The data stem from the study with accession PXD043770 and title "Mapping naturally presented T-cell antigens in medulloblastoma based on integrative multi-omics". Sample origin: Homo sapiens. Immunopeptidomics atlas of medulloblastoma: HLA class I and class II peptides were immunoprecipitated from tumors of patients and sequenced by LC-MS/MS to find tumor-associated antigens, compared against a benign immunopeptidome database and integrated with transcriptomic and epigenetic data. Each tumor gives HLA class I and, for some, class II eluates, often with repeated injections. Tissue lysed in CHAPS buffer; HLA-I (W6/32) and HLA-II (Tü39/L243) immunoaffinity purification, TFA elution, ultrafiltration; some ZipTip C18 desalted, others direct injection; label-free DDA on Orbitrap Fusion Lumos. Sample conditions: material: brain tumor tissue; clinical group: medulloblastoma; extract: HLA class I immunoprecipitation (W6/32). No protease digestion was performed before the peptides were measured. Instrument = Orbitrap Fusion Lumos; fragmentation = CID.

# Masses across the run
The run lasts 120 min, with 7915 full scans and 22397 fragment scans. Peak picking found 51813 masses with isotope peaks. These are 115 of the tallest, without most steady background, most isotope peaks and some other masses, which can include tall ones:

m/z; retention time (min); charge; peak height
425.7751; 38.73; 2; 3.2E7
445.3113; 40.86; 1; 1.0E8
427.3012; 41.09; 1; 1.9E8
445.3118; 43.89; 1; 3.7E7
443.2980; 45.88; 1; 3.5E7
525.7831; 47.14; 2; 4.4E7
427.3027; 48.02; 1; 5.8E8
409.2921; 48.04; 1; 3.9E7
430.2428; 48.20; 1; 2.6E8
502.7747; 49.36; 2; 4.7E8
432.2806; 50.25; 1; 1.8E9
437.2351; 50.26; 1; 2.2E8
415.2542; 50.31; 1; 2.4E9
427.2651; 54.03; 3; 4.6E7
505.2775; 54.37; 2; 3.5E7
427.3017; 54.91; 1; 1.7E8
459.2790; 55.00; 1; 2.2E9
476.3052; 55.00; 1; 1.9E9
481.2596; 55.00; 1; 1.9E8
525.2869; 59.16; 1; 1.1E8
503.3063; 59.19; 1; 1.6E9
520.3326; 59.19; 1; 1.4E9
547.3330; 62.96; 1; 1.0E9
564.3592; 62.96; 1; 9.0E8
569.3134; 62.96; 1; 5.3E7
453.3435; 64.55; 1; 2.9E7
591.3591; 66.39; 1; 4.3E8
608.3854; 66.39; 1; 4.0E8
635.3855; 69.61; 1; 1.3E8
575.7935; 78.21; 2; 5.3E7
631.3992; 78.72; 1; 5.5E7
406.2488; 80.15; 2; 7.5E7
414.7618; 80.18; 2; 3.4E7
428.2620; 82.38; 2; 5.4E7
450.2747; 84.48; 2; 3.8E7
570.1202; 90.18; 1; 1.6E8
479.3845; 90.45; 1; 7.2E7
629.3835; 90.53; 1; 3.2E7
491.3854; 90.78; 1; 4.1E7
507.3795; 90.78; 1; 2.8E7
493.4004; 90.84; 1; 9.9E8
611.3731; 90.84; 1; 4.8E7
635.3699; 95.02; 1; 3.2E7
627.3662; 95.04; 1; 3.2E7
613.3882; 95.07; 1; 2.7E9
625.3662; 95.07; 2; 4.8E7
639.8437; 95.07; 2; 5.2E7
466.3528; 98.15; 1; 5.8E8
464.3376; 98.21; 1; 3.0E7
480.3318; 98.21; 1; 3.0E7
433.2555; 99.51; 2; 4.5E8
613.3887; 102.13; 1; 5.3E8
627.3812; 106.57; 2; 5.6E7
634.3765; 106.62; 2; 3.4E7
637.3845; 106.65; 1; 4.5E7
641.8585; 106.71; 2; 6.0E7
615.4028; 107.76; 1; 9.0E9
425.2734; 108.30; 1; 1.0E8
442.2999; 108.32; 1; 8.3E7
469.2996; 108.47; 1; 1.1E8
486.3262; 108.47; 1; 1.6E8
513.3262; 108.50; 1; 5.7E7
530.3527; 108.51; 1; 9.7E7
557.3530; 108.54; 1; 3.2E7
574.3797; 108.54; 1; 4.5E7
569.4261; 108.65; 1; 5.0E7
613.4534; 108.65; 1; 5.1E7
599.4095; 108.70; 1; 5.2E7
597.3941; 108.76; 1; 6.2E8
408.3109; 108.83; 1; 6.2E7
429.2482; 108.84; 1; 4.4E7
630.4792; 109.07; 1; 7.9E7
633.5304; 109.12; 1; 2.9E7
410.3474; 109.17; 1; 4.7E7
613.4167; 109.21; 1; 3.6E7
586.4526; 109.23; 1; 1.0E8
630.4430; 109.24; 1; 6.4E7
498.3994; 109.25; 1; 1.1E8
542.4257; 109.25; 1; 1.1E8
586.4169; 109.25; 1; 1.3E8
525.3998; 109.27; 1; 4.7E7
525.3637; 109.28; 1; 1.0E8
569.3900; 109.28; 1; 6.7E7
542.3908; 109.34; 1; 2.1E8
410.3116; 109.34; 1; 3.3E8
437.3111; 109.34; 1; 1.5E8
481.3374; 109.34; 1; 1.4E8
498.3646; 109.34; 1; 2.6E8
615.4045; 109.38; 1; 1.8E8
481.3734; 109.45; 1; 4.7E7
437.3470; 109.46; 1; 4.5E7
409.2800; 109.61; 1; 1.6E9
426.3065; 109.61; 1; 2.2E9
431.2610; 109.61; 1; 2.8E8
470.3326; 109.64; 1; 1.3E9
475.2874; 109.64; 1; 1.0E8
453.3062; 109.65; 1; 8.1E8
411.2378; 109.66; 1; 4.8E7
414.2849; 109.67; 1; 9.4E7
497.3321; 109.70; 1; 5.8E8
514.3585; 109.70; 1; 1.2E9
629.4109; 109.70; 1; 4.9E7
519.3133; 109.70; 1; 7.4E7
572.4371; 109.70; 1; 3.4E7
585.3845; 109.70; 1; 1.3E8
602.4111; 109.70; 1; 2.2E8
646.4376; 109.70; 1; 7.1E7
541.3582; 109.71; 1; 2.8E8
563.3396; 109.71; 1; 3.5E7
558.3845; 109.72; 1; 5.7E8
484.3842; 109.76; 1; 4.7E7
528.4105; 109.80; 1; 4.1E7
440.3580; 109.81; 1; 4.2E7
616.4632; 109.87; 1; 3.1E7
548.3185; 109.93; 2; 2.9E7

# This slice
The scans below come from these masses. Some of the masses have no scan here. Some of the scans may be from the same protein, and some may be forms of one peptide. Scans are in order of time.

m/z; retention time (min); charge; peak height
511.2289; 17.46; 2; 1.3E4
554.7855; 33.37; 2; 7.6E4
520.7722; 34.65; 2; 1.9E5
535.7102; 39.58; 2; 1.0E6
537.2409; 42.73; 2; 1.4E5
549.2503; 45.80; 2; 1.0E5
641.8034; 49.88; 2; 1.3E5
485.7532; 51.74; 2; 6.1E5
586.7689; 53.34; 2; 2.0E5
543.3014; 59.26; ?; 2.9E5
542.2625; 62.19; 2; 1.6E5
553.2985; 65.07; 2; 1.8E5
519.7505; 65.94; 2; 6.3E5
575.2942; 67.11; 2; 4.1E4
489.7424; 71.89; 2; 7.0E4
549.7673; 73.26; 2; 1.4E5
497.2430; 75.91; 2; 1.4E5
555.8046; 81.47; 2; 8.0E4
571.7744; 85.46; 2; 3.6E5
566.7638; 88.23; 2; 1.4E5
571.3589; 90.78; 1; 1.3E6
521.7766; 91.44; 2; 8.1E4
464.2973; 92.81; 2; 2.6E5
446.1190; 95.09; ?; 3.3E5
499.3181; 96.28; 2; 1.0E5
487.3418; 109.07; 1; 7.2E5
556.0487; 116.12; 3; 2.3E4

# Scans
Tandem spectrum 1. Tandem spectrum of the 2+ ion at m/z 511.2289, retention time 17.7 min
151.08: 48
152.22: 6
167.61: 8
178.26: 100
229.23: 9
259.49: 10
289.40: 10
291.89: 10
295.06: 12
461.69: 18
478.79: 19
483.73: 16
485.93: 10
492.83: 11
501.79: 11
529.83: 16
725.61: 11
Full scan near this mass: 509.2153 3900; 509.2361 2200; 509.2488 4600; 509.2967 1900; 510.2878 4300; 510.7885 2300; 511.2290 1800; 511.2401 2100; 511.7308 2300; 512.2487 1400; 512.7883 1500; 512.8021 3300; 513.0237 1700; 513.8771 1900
Leading candidate: none found

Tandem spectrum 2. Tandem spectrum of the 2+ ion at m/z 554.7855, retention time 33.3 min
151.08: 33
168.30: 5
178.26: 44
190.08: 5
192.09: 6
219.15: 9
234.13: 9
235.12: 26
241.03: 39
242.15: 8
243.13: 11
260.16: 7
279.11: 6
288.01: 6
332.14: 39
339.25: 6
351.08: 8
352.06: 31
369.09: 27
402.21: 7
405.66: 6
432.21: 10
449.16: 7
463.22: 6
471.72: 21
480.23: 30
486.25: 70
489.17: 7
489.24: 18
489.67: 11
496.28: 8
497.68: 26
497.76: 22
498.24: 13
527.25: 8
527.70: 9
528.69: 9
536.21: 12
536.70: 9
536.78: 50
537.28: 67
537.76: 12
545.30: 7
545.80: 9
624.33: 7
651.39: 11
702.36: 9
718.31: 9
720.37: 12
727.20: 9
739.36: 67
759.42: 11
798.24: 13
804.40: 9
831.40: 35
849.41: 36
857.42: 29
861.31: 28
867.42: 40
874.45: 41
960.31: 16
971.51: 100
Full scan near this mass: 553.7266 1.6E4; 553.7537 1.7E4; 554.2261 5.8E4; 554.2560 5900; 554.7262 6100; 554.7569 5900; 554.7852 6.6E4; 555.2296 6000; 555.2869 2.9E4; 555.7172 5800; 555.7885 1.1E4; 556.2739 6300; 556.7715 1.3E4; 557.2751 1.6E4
Leading candidate: HPDKEIEQL
P(correct): 99%
Protein: Sodium/calcium exchanger 1 (SLC8A1, P32418)
Peak assignments: {"971.51": "y8", "486.25": "y8^2", "874.45": "y7", "332.14": "b3-18", "849.41": "b7", "831.40": "b7-18", "480.23": "b8-18^2", "857.42": "y7-17", "235.12": "b2", "489.24": "b8^2", "720.37": "b6", "243.13": "y2-17", "759.42": "y6", "702.36": "b6-18", "242.15": "y2-18", "260.16": "y2"}

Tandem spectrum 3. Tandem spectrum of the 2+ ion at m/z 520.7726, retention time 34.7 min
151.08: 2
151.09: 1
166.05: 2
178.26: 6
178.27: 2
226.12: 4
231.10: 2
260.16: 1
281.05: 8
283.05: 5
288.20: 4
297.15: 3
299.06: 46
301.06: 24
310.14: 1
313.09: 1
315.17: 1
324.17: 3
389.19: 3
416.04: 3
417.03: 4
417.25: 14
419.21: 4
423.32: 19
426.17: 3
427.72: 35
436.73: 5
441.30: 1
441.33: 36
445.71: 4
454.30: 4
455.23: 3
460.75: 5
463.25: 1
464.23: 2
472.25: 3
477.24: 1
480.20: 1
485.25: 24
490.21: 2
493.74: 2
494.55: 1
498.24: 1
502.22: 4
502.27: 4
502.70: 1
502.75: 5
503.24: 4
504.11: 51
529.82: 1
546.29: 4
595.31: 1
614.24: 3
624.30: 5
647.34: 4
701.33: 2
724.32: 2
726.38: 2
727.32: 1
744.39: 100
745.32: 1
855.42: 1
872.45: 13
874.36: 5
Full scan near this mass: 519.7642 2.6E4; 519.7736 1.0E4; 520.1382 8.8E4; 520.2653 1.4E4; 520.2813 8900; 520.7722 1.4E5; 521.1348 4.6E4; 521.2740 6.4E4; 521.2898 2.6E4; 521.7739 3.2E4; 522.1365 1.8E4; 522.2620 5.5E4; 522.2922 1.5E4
Leading candidate: APQPTEERL
P(correct): 99%
Protein: Src substrate cortactin (CTTN, Q14247)
Peak assignments: {"744.39": "y6", "427.72": "y7-18^2", "485.25": "y8^2", "417.25": "y3", "872.45": "y7", "436.73": "y7^2", "624.30": "b6", "647.34": "y5", "226.12": "internal-PQ", "546.29": "y4", "288.20": "y2", "324.17": "y5^2", "297.15": "b3", "455.23": "b8^2", "231.10": "internal-TE", "726.38": "y6-18", "855.42": "y7-17", "151.09": "b2-18", "315.17": "y5-18^2", "477.24": "b5-18"}

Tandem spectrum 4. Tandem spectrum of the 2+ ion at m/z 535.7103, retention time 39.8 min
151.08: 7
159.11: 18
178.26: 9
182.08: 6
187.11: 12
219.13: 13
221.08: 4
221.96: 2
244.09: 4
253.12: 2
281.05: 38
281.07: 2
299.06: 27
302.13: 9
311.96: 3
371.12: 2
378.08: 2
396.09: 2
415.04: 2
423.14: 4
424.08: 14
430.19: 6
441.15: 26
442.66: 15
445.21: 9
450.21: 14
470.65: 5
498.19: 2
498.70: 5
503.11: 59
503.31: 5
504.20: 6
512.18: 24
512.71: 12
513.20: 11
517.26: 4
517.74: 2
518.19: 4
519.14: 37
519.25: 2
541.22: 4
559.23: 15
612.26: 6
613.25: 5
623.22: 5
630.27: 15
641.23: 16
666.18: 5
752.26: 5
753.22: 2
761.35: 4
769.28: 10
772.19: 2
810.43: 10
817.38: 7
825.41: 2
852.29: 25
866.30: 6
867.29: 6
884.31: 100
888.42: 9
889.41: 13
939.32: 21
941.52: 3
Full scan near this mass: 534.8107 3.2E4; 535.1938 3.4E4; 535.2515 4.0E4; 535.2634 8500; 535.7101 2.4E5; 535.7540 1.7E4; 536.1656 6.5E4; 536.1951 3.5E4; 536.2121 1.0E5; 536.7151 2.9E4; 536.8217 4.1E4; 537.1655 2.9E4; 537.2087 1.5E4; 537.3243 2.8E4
Leading candidate: unknown

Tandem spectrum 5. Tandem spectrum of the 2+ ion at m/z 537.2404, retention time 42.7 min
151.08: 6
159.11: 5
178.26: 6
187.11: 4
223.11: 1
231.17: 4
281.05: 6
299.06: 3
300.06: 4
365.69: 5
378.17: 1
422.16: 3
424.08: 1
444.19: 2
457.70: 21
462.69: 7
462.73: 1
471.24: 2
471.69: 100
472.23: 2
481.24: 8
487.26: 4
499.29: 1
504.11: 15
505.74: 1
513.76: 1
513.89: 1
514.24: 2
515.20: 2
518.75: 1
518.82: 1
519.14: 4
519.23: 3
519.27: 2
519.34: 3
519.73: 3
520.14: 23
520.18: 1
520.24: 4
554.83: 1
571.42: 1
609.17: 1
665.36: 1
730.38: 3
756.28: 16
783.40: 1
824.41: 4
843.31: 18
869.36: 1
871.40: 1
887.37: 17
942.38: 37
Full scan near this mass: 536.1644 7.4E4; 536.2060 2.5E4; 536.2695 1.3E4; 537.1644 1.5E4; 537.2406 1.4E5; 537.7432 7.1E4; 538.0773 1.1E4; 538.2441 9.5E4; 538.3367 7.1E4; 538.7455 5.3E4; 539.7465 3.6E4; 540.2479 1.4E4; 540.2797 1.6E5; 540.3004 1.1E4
Leading candidate: unidentified

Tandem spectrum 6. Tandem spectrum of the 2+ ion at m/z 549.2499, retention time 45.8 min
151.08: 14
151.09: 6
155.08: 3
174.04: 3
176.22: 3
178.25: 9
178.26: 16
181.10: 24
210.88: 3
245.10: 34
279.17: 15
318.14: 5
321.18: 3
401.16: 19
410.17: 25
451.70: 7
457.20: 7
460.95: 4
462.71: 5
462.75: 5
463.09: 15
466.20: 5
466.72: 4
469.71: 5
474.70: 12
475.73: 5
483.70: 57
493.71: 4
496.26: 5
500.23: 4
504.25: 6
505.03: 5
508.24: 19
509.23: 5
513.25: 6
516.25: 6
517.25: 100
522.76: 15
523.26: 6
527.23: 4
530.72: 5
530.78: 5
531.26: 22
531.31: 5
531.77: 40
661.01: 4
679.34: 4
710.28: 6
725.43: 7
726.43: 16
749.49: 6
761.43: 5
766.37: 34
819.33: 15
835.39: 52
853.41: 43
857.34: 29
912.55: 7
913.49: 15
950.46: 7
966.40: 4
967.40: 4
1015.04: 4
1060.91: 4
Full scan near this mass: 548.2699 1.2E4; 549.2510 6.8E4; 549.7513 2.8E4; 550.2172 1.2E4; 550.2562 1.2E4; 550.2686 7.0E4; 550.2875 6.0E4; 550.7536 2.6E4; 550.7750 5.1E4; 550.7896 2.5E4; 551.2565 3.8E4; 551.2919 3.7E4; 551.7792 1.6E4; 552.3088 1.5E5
Leading candidate: M[Oxidation]PSSREDFL
P(correct): 99%
Protein: Zinc finger protein 217 (ZNF217, O75362)
Peak assignments: {"517.25": "precursor-64^2", "483.70": "b8^2", "835.39": "y7-18", "853.41": "y7", "245.10": "b2", "766.37": "y6", "410.17": "b7^2", "181.10": "b2-64", "401.16": "b7-18^2", "279.17": "y2", "819.33": "b7", "474.70": "b8-18^2", "950.46": "y8", "475.73": "y8^2", "966.40": "b8", "679.34": "y5", "466.72": "y8-18^2"}

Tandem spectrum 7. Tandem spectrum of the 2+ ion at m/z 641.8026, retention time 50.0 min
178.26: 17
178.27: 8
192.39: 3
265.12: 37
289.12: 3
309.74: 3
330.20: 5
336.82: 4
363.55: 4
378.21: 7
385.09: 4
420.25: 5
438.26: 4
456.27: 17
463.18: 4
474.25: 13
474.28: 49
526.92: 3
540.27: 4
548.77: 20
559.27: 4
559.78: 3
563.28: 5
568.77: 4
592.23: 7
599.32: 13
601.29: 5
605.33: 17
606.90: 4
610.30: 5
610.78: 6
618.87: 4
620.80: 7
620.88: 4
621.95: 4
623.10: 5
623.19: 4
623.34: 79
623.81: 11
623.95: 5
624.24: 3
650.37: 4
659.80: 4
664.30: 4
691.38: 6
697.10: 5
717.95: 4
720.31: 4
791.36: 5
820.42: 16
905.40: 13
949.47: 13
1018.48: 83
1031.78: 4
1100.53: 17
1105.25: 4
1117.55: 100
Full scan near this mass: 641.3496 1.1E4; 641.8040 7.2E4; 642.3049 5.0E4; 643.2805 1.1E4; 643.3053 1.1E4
Leading candidate: DAFEEKANIVM[Oxidation]
P(correct): 99%
Protein: Myosin light chain kinase, smooth muscle (MYLK, Q15746)
Peak assignments: {"1117.55": "b10", "1018.48": "b9", "265.12": "y2", "548.77": "y9^2", "1100.53": "b10-17", "820.42": "y7", "949.47": "y8", "905.40": "b8", "378.21": "y3", "592.23": "b5", "691.38": "y6", "791.36": "b7", "563.28": "y5", "463.18": "b4", "559.27": "b10^2", "720.31": "b6"}

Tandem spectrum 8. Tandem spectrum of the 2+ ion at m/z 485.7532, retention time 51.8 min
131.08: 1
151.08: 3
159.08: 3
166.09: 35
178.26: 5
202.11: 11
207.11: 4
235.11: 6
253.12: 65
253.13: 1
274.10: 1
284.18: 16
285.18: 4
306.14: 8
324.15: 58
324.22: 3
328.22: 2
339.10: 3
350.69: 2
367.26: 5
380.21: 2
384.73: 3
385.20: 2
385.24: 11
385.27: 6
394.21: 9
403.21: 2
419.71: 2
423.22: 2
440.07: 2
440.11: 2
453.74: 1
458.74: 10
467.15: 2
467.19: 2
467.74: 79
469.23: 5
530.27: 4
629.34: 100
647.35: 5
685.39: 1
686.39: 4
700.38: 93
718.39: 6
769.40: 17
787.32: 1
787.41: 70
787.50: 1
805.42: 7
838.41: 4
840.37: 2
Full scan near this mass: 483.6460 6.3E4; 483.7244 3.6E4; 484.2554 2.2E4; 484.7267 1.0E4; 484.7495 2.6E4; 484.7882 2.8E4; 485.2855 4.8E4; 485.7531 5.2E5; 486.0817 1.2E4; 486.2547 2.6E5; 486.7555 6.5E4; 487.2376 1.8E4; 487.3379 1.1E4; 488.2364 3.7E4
Leading candidate: EPAHIVASF
P(correct): 99%
Protein: Striatin-4 (STRN4, Q9NRL3)
Peak assignments: {"629.34": "b6-18", "700.38": "b7-18", "787.41": "b8-18", "253.12": "y2", "324.15": "y3", "166.09": "y1", "394.21": "b8-18^2", "306.14": "y3-18", "805.42": "b8", "718.39": "b7", "235.11": "y2-18", "647.35": "b6", "530.27": "b5-18", "159.08": "internal-AS", "423.22": "y4", "403.21": "b8^2", "350.69": "b7-18^2", "131.08": "internal-AS-28"}

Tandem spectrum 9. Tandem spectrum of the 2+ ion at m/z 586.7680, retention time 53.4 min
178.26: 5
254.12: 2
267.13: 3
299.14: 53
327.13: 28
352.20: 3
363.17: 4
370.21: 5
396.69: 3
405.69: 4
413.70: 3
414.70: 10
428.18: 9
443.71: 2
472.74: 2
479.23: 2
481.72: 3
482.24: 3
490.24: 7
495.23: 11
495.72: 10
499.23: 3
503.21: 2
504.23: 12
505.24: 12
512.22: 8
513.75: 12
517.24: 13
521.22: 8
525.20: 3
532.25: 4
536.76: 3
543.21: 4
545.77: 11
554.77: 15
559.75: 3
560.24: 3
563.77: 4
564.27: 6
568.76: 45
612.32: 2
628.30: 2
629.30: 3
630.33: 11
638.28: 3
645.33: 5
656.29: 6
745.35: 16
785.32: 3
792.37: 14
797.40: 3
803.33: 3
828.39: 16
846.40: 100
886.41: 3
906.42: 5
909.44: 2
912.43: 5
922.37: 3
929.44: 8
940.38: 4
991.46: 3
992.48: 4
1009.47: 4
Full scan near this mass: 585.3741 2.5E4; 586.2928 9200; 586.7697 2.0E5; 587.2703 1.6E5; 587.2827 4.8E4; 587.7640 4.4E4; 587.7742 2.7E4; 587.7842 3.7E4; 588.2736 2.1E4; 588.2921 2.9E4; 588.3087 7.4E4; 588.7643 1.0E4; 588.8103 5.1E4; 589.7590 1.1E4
Leading candidate: YYTDIM[Oxidation]HTL
P(correct): 99%
Protein: Plexin-B2 (PLXNB2, O15031)
Peak assignments: {"846.40": "y7", "299.14": "a2", "327.13": "b2", "745.35": "y6", "828.39": "y7-18", "517.24": "y4", "505.24": "y8^2", "630.33": "y5", "414.70": "y7-18^2", "428.18": "b3", "512.22": "b8-18^2", "521.22": "b8^2", "656.29": "b5", "370.21": "y3", "543.21": "b4", "940.38": "b7", "1009.47": "y8", "499.23": "y4-18", "638.28": "b5-18", "803.33": "b6", "525.20": "b4-18", "922.37": "b7-18", "352.20": "y3-18", "785.32": "b6-18", "991.46": "y8-18", "612.32": "y5-18", "628.30": "a5"}

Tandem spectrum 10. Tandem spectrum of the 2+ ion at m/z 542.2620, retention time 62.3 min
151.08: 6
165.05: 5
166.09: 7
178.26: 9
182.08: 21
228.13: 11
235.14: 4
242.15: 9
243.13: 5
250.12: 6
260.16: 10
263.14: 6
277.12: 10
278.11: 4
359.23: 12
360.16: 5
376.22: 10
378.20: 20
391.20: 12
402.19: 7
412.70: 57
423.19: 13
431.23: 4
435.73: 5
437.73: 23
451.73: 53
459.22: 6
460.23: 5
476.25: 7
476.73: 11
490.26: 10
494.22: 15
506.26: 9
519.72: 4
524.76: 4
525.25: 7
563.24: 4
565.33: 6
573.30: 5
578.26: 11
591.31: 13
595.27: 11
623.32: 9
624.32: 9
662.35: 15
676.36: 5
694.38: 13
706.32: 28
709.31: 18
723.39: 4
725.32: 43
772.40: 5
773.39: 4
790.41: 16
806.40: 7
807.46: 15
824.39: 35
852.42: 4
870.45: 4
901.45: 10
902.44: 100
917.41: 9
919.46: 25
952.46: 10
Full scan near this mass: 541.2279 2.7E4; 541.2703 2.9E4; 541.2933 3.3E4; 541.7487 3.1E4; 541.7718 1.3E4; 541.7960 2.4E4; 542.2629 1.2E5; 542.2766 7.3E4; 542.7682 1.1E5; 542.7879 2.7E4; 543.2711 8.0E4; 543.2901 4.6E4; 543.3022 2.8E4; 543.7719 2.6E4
Leading candidate: SPVFM[Oxidation]QPVY
P(correct): 75%
Next best: TPMFTQPVY, 25%
The fragments do not clearly separate these candidates.
Protein: La-related protein 4 (LARP4, Q71RC2), if the peptide is right
Peak assignments (best match): {"902.44": "b8", "706.32": "b6", "182.08": "y1", "378.20": "y3", "578.26": "b5", "506.26": "y4", "431.23": "b4"}
Probably mixed in: VYINTAQEF, charge 2, m/z 542.77; its peaks: y1 166.09, b2 263.14, b3 376.22, y3 423.19, b4 490.26, y4 494.22, b5 591.31, y5 595.27, b6 662.35, y6 709.31, b7 790.41, b8 919.46

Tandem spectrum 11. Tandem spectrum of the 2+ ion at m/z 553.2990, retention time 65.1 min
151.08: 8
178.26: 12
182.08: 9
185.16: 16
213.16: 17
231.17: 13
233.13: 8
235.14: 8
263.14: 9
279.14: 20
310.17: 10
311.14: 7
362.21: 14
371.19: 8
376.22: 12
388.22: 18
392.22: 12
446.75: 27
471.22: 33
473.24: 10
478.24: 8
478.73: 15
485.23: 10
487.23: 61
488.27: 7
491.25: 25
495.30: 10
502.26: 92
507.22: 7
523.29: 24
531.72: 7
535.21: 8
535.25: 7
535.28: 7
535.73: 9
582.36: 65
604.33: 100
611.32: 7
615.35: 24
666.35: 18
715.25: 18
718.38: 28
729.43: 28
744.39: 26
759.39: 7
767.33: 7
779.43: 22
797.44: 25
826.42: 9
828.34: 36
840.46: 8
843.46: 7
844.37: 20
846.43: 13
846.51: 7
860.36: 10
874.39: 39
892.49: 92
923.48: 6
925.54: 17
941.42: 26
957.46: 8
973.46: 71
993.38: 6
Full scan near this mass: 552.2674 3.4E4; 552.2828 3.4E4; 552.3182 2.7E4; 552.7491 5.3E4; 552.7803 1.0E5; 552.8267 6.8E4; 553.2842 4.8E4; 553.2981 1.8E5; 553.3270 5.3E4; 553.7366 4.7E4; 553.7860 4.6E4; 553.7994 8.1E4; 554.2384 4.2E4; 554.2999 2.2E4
Leading candidate: VYVELNQQI
P(correct): 99%
Protein: SEC14 domain and spectrin repeat-containing protein 1 (SESTD1, Q86VW0)
Peak assignments: {"604.33": "b5", "502.26": "y4", "718.38": "b6", "744.39": "y6", "491.25": "b4", "615.35": "y5", "388.22": "y3", "362.21": "b3", "846.43": "b7", "485.23": "y4-17", "473.24": "b4-18", "263.14": "b2", "235.14": "a2", "371.19": "y3-17", "843.46": "y7"}
Probably mixed in: VIYFPPLQK, charge 2, m/z 552.83; its peaks: b2 213.16, b3 376.22, b4 523.29, y5 582.36, y6 729.43, y7 892.49

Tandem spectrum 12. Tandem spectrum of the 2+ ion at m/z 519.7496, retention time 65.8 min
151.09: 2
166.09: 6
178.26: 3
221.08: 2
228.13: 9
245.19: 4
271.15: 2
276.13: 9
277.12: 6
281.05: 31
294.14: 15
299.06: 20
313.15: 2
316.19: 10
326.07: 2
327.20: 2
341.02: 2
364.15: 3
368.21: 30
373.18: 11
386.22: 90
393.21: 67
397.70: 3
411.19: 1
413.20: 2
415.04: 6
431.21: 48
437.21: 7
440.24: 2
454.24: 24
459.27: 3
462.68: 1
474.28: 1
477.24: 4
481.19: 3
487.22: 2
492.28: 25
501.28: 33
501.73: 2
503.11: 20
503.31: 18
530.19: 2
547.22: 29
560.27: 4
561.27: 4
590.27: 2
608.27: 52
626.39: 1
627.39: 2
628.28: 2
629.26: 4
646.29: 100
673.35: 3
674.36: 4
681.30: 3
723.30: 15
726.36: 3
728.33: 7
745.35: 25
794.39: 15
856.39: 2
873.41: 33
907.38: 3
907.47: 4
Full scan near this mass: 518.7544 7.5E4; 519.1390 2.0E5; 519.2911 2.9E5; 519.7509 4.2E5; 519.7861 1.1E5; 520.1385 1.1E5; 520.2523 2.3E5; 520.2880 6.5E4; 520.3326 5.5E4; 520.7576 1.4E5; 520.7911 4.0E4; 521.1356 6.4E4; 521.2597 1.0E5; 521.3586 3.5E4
Leading candidate: NAM[Oxidation]DVVVQF
P(correct): 99%
Protein: Phosphatidylserine lipase ABHD16A (ABHD16A, O95870)
Peak assignments: {"646.29": "b6", "393.21": "y3", "873.41": "b8", "547.22": "b5", "492.28": "y4", "745.35": "b7", "294.14": "y2", "276.13": "y2-18", "728.33": "b7-17", "277.12": "y2-17", "166.09": "y1", "629.26": "b6-17", "856.39": "b8-17", "628.28": "b6-18", "327.20": "internal-VVQ", "530.19": "b5-17"}
Probably mixed in: FAM[Oxidation]EIDPSL, charge 2, m/z 519.74; its peaks: y3 316.19, y4 431.21, b5 608.27, b6 723.30, b8 907.38

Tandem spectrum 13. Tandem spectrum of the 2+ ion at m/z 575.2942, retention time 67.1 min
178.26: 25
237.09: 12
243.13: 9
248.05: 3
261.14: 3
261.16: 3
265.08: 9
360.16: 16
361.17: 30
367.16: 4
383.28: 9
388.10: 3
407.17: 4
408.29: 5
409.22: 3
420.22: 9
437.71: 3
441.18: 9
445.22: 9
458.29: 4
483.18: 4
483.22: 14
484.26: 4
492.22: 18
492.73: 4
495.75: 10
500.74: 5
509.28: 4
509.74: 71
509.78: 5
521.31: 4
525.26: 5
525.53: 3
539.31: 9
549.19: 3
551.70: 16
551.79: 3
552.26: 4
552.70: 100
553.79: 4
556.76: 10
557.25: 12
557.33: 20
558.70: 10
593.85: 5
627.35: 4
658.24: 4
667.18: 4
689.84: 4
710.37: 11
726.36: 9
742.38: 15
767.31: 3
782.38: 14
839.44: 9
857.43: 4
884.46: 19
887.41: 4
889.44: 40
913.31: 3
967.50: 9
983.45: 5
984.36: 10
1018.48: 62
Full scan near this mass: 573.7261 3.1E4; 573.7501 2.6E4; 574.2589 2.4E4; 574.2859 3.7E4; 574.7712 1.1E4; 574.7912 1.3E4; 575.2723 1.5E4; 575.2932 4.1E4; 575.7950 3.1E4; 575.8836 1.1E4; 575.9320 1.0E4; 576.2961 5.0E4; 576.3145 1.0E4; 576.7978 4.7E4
Leading candidate: RIIDEDFEL
P(correct): 98%
Protein: Myosin light chain kinase, smooth muscle (MYLK, Q15746)
Peak assignments: {"509.74": "b8^2", "1018.48": "b8", "889.44": "b7", "742.38": "b6", "445.22": "b7^2", "383.28": "b3", "243.13": "y2-18", "500.74": "b8-18^2", "627.35": "b5", "261.14": "y2", "767.31": "y6"}

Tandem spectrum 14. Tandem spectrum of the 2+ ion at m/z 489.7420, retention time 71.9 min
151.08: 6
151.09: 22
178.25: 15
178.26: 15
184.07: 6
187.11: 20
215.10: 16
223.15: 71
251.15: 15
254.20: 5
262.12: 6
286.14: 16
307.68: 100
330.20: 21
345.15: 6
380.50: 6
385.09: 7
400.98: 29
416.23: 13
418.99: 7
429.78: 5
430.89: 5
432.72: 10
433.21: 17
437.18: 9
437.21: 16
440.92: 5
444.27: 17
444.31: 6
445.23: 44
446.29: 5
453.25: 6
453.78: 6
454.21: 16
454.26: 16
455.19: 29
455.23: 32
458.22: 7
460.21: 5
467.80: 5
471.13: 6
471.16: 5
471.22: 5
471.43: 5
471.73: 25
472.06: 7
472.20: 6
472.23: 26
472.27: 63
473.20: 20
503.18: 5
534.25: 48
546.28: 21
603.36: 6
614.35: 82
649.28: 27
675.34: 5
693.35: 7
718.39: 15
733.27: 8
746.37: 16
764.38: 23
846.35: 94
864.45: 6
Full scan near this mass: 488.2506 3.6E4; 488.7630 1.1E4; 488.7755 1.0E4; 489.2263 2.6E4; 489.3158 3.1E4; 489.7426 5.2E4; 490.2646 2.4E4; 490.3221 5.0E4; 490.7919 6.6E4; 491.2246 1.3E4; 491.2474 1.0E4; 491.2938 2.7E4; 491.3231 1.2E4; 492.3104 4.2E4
Leading candidate: DVAFTDPTL
P(correct): 99%
Protein: Inositol polyphosphate 1-phosphatase (INPP1, P49441)
Peak assignments: {"534.25": "b5", "445.23": "y4", "649.28": "b6", "764.38": "y7", "330.20": "y3", "546.28": "y5", "187.11": "a2", "433.21": "b4", "746.37": "y7-18", "215.10": "b2", "286.14": "b3", "693.35": "y6"}

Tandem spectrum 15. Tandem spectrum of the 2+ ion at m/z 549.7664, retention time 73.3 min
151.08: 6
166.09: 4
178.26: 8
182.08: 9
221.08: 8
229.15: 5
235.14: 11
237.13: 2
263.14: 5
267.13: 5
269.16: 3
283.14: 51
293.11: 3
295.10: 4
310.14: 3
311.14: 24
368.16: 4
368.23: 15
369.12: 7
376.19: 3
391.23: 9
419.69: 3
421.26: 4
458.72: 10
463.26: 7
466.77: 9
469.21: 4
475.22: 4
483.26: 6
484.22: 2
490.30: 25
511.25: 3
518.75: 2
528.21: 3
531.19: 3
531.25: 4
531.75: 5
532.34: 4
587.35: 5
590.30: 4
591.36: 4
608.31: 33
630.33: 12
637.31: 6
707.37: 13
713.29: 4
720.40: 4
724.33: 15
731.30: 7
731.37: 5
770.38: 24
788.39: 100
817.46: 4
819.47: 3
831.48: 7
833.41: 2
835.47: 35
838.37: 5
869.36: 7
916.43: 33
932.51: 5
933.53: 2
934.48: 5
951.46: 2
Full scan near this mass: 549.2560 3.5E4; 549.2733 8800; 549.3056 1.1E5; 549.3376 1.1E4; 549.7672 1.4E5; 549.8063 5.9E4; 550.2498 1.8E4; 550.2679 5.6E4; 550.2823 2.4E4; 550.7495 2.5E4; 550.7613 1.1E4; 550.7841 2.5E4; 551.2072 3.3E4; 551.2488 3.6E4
Leading candidate: FYGTFDVHL
P(correct): 99%
Protein: Serine palmitoyltransferase 1 (SPTLC1, O15269)
Peak assignments: {"788.39": "y7", "283.14": "a2", "311.14": "b2", "770.38": "y7-18", "368.23": "y3", "630.33": "y5", "731.30": "b6", "483.26": "y4", "731.37": "y6", "475.22": "b8-18^2", "713.29": "b6-18", "469.21": "b4", "368.16": "b3", "269.16": "y2", "484.22": "b8^2", "951.46": "y8", "237.13": "internal-VH"}
Probably mixed in: VYKVPPFTF, charge 2, m/z 549.31; its peaks: y1 166.09, b2 263.14, y2 267.13, b3 391.23, b4 490.30, y4 511.25, b5 587.35, y5 608.31, y6 707.37, b7 831.48, y7 835.47

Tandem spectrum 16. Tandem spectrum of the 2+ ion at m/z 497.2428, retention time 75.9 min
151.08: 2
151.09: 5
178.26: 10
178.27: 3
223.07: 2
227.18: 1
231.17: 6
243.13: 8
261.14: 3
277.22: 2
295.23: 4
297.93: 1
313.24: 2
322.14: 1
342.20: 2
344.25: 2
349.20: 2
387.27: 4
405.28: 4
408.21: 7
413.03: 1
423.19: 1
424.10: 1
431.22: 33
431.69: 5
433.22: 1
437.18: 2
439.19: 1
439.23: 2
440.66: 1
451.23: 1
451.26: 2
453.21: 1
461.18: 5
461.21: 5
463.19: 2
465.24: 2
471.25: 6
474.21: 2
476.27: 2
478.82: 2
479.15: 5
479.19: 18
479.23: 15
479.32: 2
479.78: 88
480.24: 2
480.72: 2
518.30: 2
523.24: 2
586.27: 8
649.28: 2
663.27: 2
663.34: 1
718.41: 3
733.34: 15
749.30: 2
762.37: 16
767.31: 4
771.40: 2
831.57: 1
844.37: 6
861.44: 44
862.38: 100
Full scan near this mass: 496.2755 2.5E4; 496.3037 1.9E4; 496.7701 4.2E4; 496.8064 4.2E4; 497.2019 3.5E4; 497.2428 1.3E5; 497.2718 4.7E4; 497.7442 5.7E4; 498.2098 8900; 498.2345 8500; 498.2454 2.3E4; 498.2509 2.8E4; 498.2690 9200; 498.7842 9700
Relative to scan 13, the neutral mass is about 156.10 Da lighter. Recurring here: that scan's y2 and y6. Moved by the same mass: scan 13's b3 to 227.18 (b2 here), b5 to 471.25 (b4 here), b6 to 586.27 (b5 here), b7 to 733.34 (b6 here), b8 to 862.38 (b7 here).
Leading candidate: IIDEDFEL
P(correct): 85%
Next best: ILDEDFEI, 15%
Leucine and isoleucine cannot be told apart here.
Protein: Myosin light chain kinase, smooth muscle (MYLK, Q15746) (or a close relative)
Peak assignments (best match): {"862.38": "b7", "733.34": "b6", "243.13": "y2-18", "586.27": "b5", "408.21": "y3", "844.37": "b7-18", "471.25": "b4", "767.31": "y6", "261.14": "y2", "523.24": "y4", "749.30": "y6-18", "342.20": "b3", "227.18": "b2"}

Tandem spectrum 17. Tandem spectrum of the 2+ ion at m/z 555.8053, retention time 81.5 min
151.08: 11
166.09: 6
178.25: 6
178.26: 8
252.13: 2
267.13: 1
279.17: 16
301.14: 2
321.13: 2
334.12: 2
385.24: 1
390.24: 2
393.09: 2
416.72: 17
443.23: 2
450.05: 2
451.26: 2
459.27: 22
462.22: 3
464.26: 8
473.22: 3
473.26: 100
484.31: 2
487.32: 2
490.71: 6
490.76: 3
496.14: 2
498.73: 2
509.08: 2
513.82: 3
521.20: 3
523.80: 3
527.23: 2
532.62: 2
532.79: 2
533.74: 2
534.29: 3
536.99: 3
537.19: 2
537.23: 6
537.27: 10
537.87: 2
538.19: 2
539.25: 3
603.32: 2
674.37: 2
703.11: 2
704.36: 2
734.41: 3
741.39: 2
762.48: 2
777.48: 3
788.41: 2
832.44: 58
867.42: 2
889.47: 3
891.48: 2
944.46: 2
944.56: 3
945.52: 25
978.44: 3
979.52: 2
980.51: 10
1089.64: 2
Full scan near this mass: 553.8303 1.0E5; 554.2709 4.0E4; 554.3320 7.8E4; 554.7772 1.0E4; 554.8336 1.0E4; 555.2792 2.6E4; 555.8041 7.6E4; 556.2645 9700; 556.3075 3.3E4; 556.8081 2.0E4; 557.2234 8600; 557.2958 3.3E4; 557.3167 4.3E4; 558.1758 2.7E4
Leading candidate: M[Oxidation]WKVSALLF
P(correct): 95%
Protein: Podoplanin (PDPN, Q86YL7)
Peak assignments: {"473.26": "b8^2", "832.44": "b7", "945.52": "b8", "416.72": "b7^2", "279.17": "y2", "464.26": "b8-18^2", "166.09": "y1", "462.22": "b3", "523.80": "precursor-64^2", "777.48": "y7", "334.12": "b2", "385.24": "internal-SALL"}
Probably mixed in: TYLPQTYII, charge 2, m/z 556.30; its peaks: b6 704.36, y6 734.41, b7 867.42, b8 980.51

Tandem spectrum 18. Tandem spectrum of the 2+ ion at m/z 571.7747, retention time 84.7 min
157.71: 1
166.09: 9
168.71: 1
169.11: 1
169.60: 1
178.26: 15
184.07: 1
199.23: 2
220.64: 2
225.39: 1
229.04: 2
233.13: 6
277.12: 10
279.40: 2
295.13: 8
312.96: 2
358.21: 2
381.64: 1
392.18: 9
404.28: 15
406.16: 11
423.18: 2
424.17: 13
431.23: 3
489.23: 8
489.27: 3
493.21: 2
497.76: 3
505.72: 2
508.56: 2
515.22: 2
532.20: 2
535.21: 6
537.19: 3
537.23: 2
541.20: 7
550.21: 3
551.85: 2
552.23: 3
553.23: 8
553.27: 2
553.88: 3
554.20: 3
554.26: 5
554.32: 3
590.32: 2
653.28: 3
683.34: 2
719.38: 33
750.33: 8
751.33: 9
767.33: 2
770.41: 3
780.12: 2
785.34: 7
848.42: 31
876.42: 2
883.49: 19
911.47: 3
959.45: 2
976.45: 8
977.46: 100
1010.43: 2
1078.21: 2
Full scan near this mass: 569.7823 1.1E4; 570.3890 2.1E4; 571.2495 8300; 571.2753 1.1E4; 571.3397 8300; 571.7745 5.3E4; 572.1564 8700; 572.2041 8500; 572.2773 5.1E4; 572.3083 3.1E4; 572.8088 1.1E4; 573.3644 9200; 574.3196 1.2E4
Leading candidate: FPLM[Oxidation]TIEEF
P(correct): 99%
Protein: BTB/POZ domain-containing protein 2 (BTBD2, Q9BX70) (or a close relative)
Peak assignments: {"977.46": "b8", "719.38": "b6", "848.42": "b7", "424.17": "y3", "406.16": "y3-18", "277.12": "y2-18", "166.09": "y1", "295.13": "y2", "785.34": "y6", "767.33": "y6-18", "959.45": "b8-18", "358.21": "b3"}
Probably mixed in: PYLDKFFTL, charge 2, m/z 572.31; its peaks: b4 489.23, y6 770.41, y7 883.49, b7 911.47

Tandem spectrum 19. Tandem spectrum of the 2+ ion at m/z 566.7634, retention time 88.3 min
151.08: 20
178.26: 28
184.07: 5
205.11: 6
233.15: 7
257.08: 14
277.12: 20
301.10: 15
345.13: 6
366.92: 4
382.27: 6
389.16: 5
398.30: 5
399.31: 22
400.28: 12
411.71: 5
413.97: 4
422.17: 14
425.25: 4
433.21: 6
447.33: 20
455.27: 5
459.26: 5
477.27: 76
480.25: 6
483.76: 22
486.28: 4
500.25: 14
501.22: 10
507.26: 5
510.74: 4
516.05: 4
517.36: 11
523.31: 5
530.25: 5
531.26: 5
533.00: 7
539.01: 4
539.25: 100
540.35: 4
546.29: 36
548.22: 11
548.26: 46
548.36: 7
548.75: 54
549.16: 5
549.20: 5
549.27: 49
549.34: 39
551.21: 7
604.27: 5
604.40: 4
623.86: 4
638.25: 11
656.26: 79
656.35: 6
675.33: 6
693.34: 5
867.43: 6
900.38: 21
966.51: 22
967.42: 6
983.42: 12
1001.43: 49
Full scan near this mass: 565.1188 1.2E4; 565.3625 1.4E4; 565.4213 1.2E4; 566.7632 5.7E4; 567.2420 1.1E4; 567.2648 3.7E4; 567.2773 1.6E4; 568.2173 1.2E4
Leading candidate: EYFESPFTI
P(correct): 95%
Protein: Cytochrome c oxidase subunit 3 (MT-CO3, P00414)
Peak assignments: {"656.26": "b5", "477.27": "y4", "1001.43": "b8", "546.29": "y5-18", "900.38": "b7", "422.17": "b3-18", "983.42": "b8-18", "638.25": "b5-18", "551.21": "b4-18", "233.15": "y2", "433.21": "internal-SPFT", "675.33": "y6-18", "693.34": "y6", "459.26": "y4-18"}

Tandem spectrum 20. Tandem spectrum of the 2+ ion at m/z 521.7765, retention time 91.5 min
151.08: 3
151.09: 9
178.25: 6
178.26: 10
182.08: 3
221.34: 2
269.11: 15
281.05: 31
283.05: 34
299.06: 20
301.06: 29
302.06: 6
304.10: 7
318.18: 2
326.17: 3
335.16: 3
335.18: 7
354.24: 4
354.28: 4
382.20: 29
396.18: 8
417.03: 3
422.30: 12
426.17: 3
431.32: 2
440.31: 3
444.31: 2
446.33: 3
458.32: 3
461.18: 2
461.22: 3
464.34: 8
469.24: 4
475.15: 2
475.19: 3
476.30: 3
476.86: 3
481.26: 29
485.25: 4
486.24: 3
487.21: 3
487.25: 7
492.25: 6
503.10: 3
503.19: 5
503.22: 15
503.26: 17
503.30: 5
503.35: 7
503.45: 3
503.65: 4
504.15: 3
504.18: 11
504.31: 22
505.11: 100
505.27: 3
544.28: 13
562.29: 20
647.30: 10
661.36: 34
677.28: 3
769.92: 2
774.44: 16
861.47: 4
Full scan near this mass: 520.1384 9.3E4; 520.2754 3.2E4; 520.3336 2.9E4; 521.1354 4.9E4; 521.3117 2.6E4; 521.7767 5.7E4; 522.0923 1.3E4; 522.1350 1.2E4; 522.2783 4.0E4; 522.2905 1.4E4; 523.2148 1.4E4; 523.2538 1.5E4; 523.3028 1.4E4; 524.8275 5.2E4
Leading candidate: DVFTVVISY
P(correct): 99%
Protein: NPC intracellular cholesterol transporter 1 (NPC1, O15118)
Peak assignments: {"661.36": "b6", "382.20": "y3", "481.26": "y4", "562.29": "b5", "774.44": "b7", "269.11": "y2", "544.28": "b5-18", "861.47": "b8", "182.08": "y1"}

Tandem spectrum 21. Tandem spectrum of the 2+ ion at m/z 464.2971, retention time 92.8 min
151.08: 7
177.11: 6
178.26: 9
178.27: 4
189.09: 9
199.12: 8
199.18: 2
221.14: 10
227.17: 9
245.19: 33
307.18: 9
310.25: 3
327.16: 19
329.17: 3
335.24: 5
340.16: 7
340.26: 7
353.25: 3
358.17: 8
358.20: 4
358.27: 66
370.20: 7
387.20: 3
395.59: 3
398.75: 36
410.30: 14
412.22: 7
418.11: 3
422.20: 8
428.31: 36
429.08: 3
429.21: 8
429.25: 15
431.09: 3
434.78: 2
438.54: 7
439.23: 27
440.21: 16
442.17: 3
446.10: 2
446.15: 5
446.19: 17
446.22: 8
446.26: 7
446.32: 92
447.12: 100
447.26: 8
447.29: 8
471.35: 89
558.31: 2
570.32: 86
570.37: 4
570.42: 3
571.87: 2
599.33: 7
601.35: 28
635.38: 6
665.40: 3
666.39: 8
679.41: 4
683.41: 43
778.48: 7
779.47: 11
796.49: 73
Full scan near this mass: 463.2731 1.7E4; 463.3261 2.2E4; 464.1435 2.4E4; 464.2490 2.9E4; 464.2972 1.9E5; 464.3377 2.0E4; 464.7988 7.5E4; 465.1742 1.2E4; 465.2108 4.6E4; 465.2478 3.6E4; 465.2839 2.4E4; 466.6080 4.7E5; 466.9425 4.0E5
Leading candidate: none found

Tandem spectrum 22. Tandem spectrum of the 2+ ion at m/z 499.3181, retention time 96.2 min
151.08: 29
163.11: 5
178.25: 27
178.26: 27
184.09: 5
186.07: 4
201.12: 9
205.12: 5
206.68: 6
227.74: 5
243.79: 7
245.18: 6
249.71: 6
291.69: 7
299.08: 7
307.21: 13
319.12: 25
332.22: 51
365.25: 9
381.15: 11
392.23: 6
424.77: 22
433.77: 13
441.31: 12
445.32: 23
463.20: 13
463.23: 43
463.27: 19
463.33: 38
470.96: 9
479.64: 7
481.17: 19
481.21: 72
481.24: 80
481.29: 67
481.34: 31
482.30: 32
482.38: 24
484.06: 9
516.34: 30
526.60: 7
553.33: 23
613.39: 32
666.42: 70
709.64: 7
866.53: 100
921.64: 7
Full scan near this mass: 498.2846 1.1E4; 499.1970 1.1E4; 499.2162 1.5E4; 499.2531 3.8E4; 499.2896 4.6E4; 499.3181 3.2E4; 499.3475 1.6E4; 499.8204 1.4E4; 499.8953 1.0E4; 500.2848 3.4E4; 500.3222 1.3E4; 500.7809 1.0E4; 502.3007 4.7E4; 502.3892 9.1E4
Leading candidate: LPSALALSLL
P(correct): 98%
Protein: Neuroplastin (NPTN, Q9Y639)
Peak assignments: {"866.53": "b9", "666.42": "b7", "332.22": "y3", "482.30": "b5", "516.34": "y5", "553.33": "b6", "245.18": "y2"}

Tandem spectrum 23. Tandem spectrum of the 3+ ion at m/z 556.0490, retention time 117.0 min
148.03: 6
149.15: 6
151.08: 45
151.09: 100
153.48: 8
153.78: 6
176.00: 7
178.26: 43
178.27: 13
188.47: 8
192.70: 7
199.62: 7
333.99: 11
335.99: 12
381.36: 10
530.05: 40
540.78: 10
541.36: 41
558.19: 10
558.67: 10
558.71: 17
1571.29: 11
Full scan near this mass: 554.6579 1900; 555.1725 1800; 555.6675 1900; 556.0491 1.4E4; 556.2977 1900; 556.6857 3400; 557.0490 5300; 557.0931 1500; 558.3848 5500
Leading candidate: no peptide assigned

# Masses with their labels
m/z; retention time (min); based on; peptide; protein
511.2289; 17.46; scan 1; no label; -
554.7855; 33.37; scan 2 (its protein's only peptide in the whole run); HPDKEIEQL; SLC8A1 (rests on one peptide)
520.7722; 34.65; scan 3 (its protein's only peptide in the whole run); APQPTEERL; CTTN (rests on one peptide)
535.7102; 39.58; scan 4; no label; -
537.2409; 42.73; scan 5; no label; -
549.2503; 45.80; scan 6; M[Oxidation]PSSREDFL; ZNF217
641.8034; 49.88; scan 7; DAFEEKANIVM[Oxidation]; MYLK
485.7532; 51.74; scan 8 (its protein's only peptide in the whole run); EPAHIVASF; STRN4 (rests on one peptide)
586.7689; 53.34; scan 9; YYTDIM[Oxidation]HTL; PLXNB2
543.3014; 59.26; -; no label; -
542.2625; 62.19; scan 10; SPVFM[Oxidation]QPVY (uncertain); LARP4, if the peptide is right
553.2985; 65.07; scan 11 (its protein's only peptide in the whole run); VYVELNQQI; SESTD1 (rests on one peptide)
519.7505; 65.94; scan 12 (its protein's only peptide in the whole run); NAM[Oxidation]DVVVQF; ABHD16A (rests on one peptide)
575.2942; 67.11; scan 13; RIIDEDFEL; MYLK
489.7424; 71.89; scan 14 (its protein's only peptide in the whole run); DVAFTDPTL; INPP1 (rests on one peptide)
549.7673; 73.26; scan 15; FYGTFDVHL; SPTLC1
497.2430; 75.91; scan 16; IIDEDFEL; MYLK (or a close relative)
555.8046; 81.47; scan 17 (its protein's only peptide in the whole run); M[Oxidation]WKVSALLF; PDPN (rests on one peptide)
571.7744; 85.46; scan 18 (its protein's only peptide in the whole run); FPLM[Oxidation]TIEEF; BTBD2 (or a close relative) (rests on one peptide)
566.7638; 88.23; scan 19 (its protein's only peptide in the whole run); EYFESPFTI; MT-CO3 (rests on one peptide)
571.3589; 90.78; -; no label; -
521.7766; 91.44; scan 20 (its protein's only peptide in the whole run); DVFTVVISY; NPC1 (rests on one peptide)
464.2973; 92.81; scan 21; no label; -
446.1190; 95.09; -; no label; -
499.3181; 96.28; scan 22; LPSALALSLL; NPTN
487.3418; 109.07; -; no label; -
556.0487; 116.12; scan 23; no label; -

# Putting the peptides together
- Scans 7, 13 and 16: 3 peptides of Myosin light chain kinase, smooth muscle (MYLK, Q15746). These scans cover residues 1526-1536 and 1549-1557 of its 1914 residues. 1 of the peptides could also come from a close relative.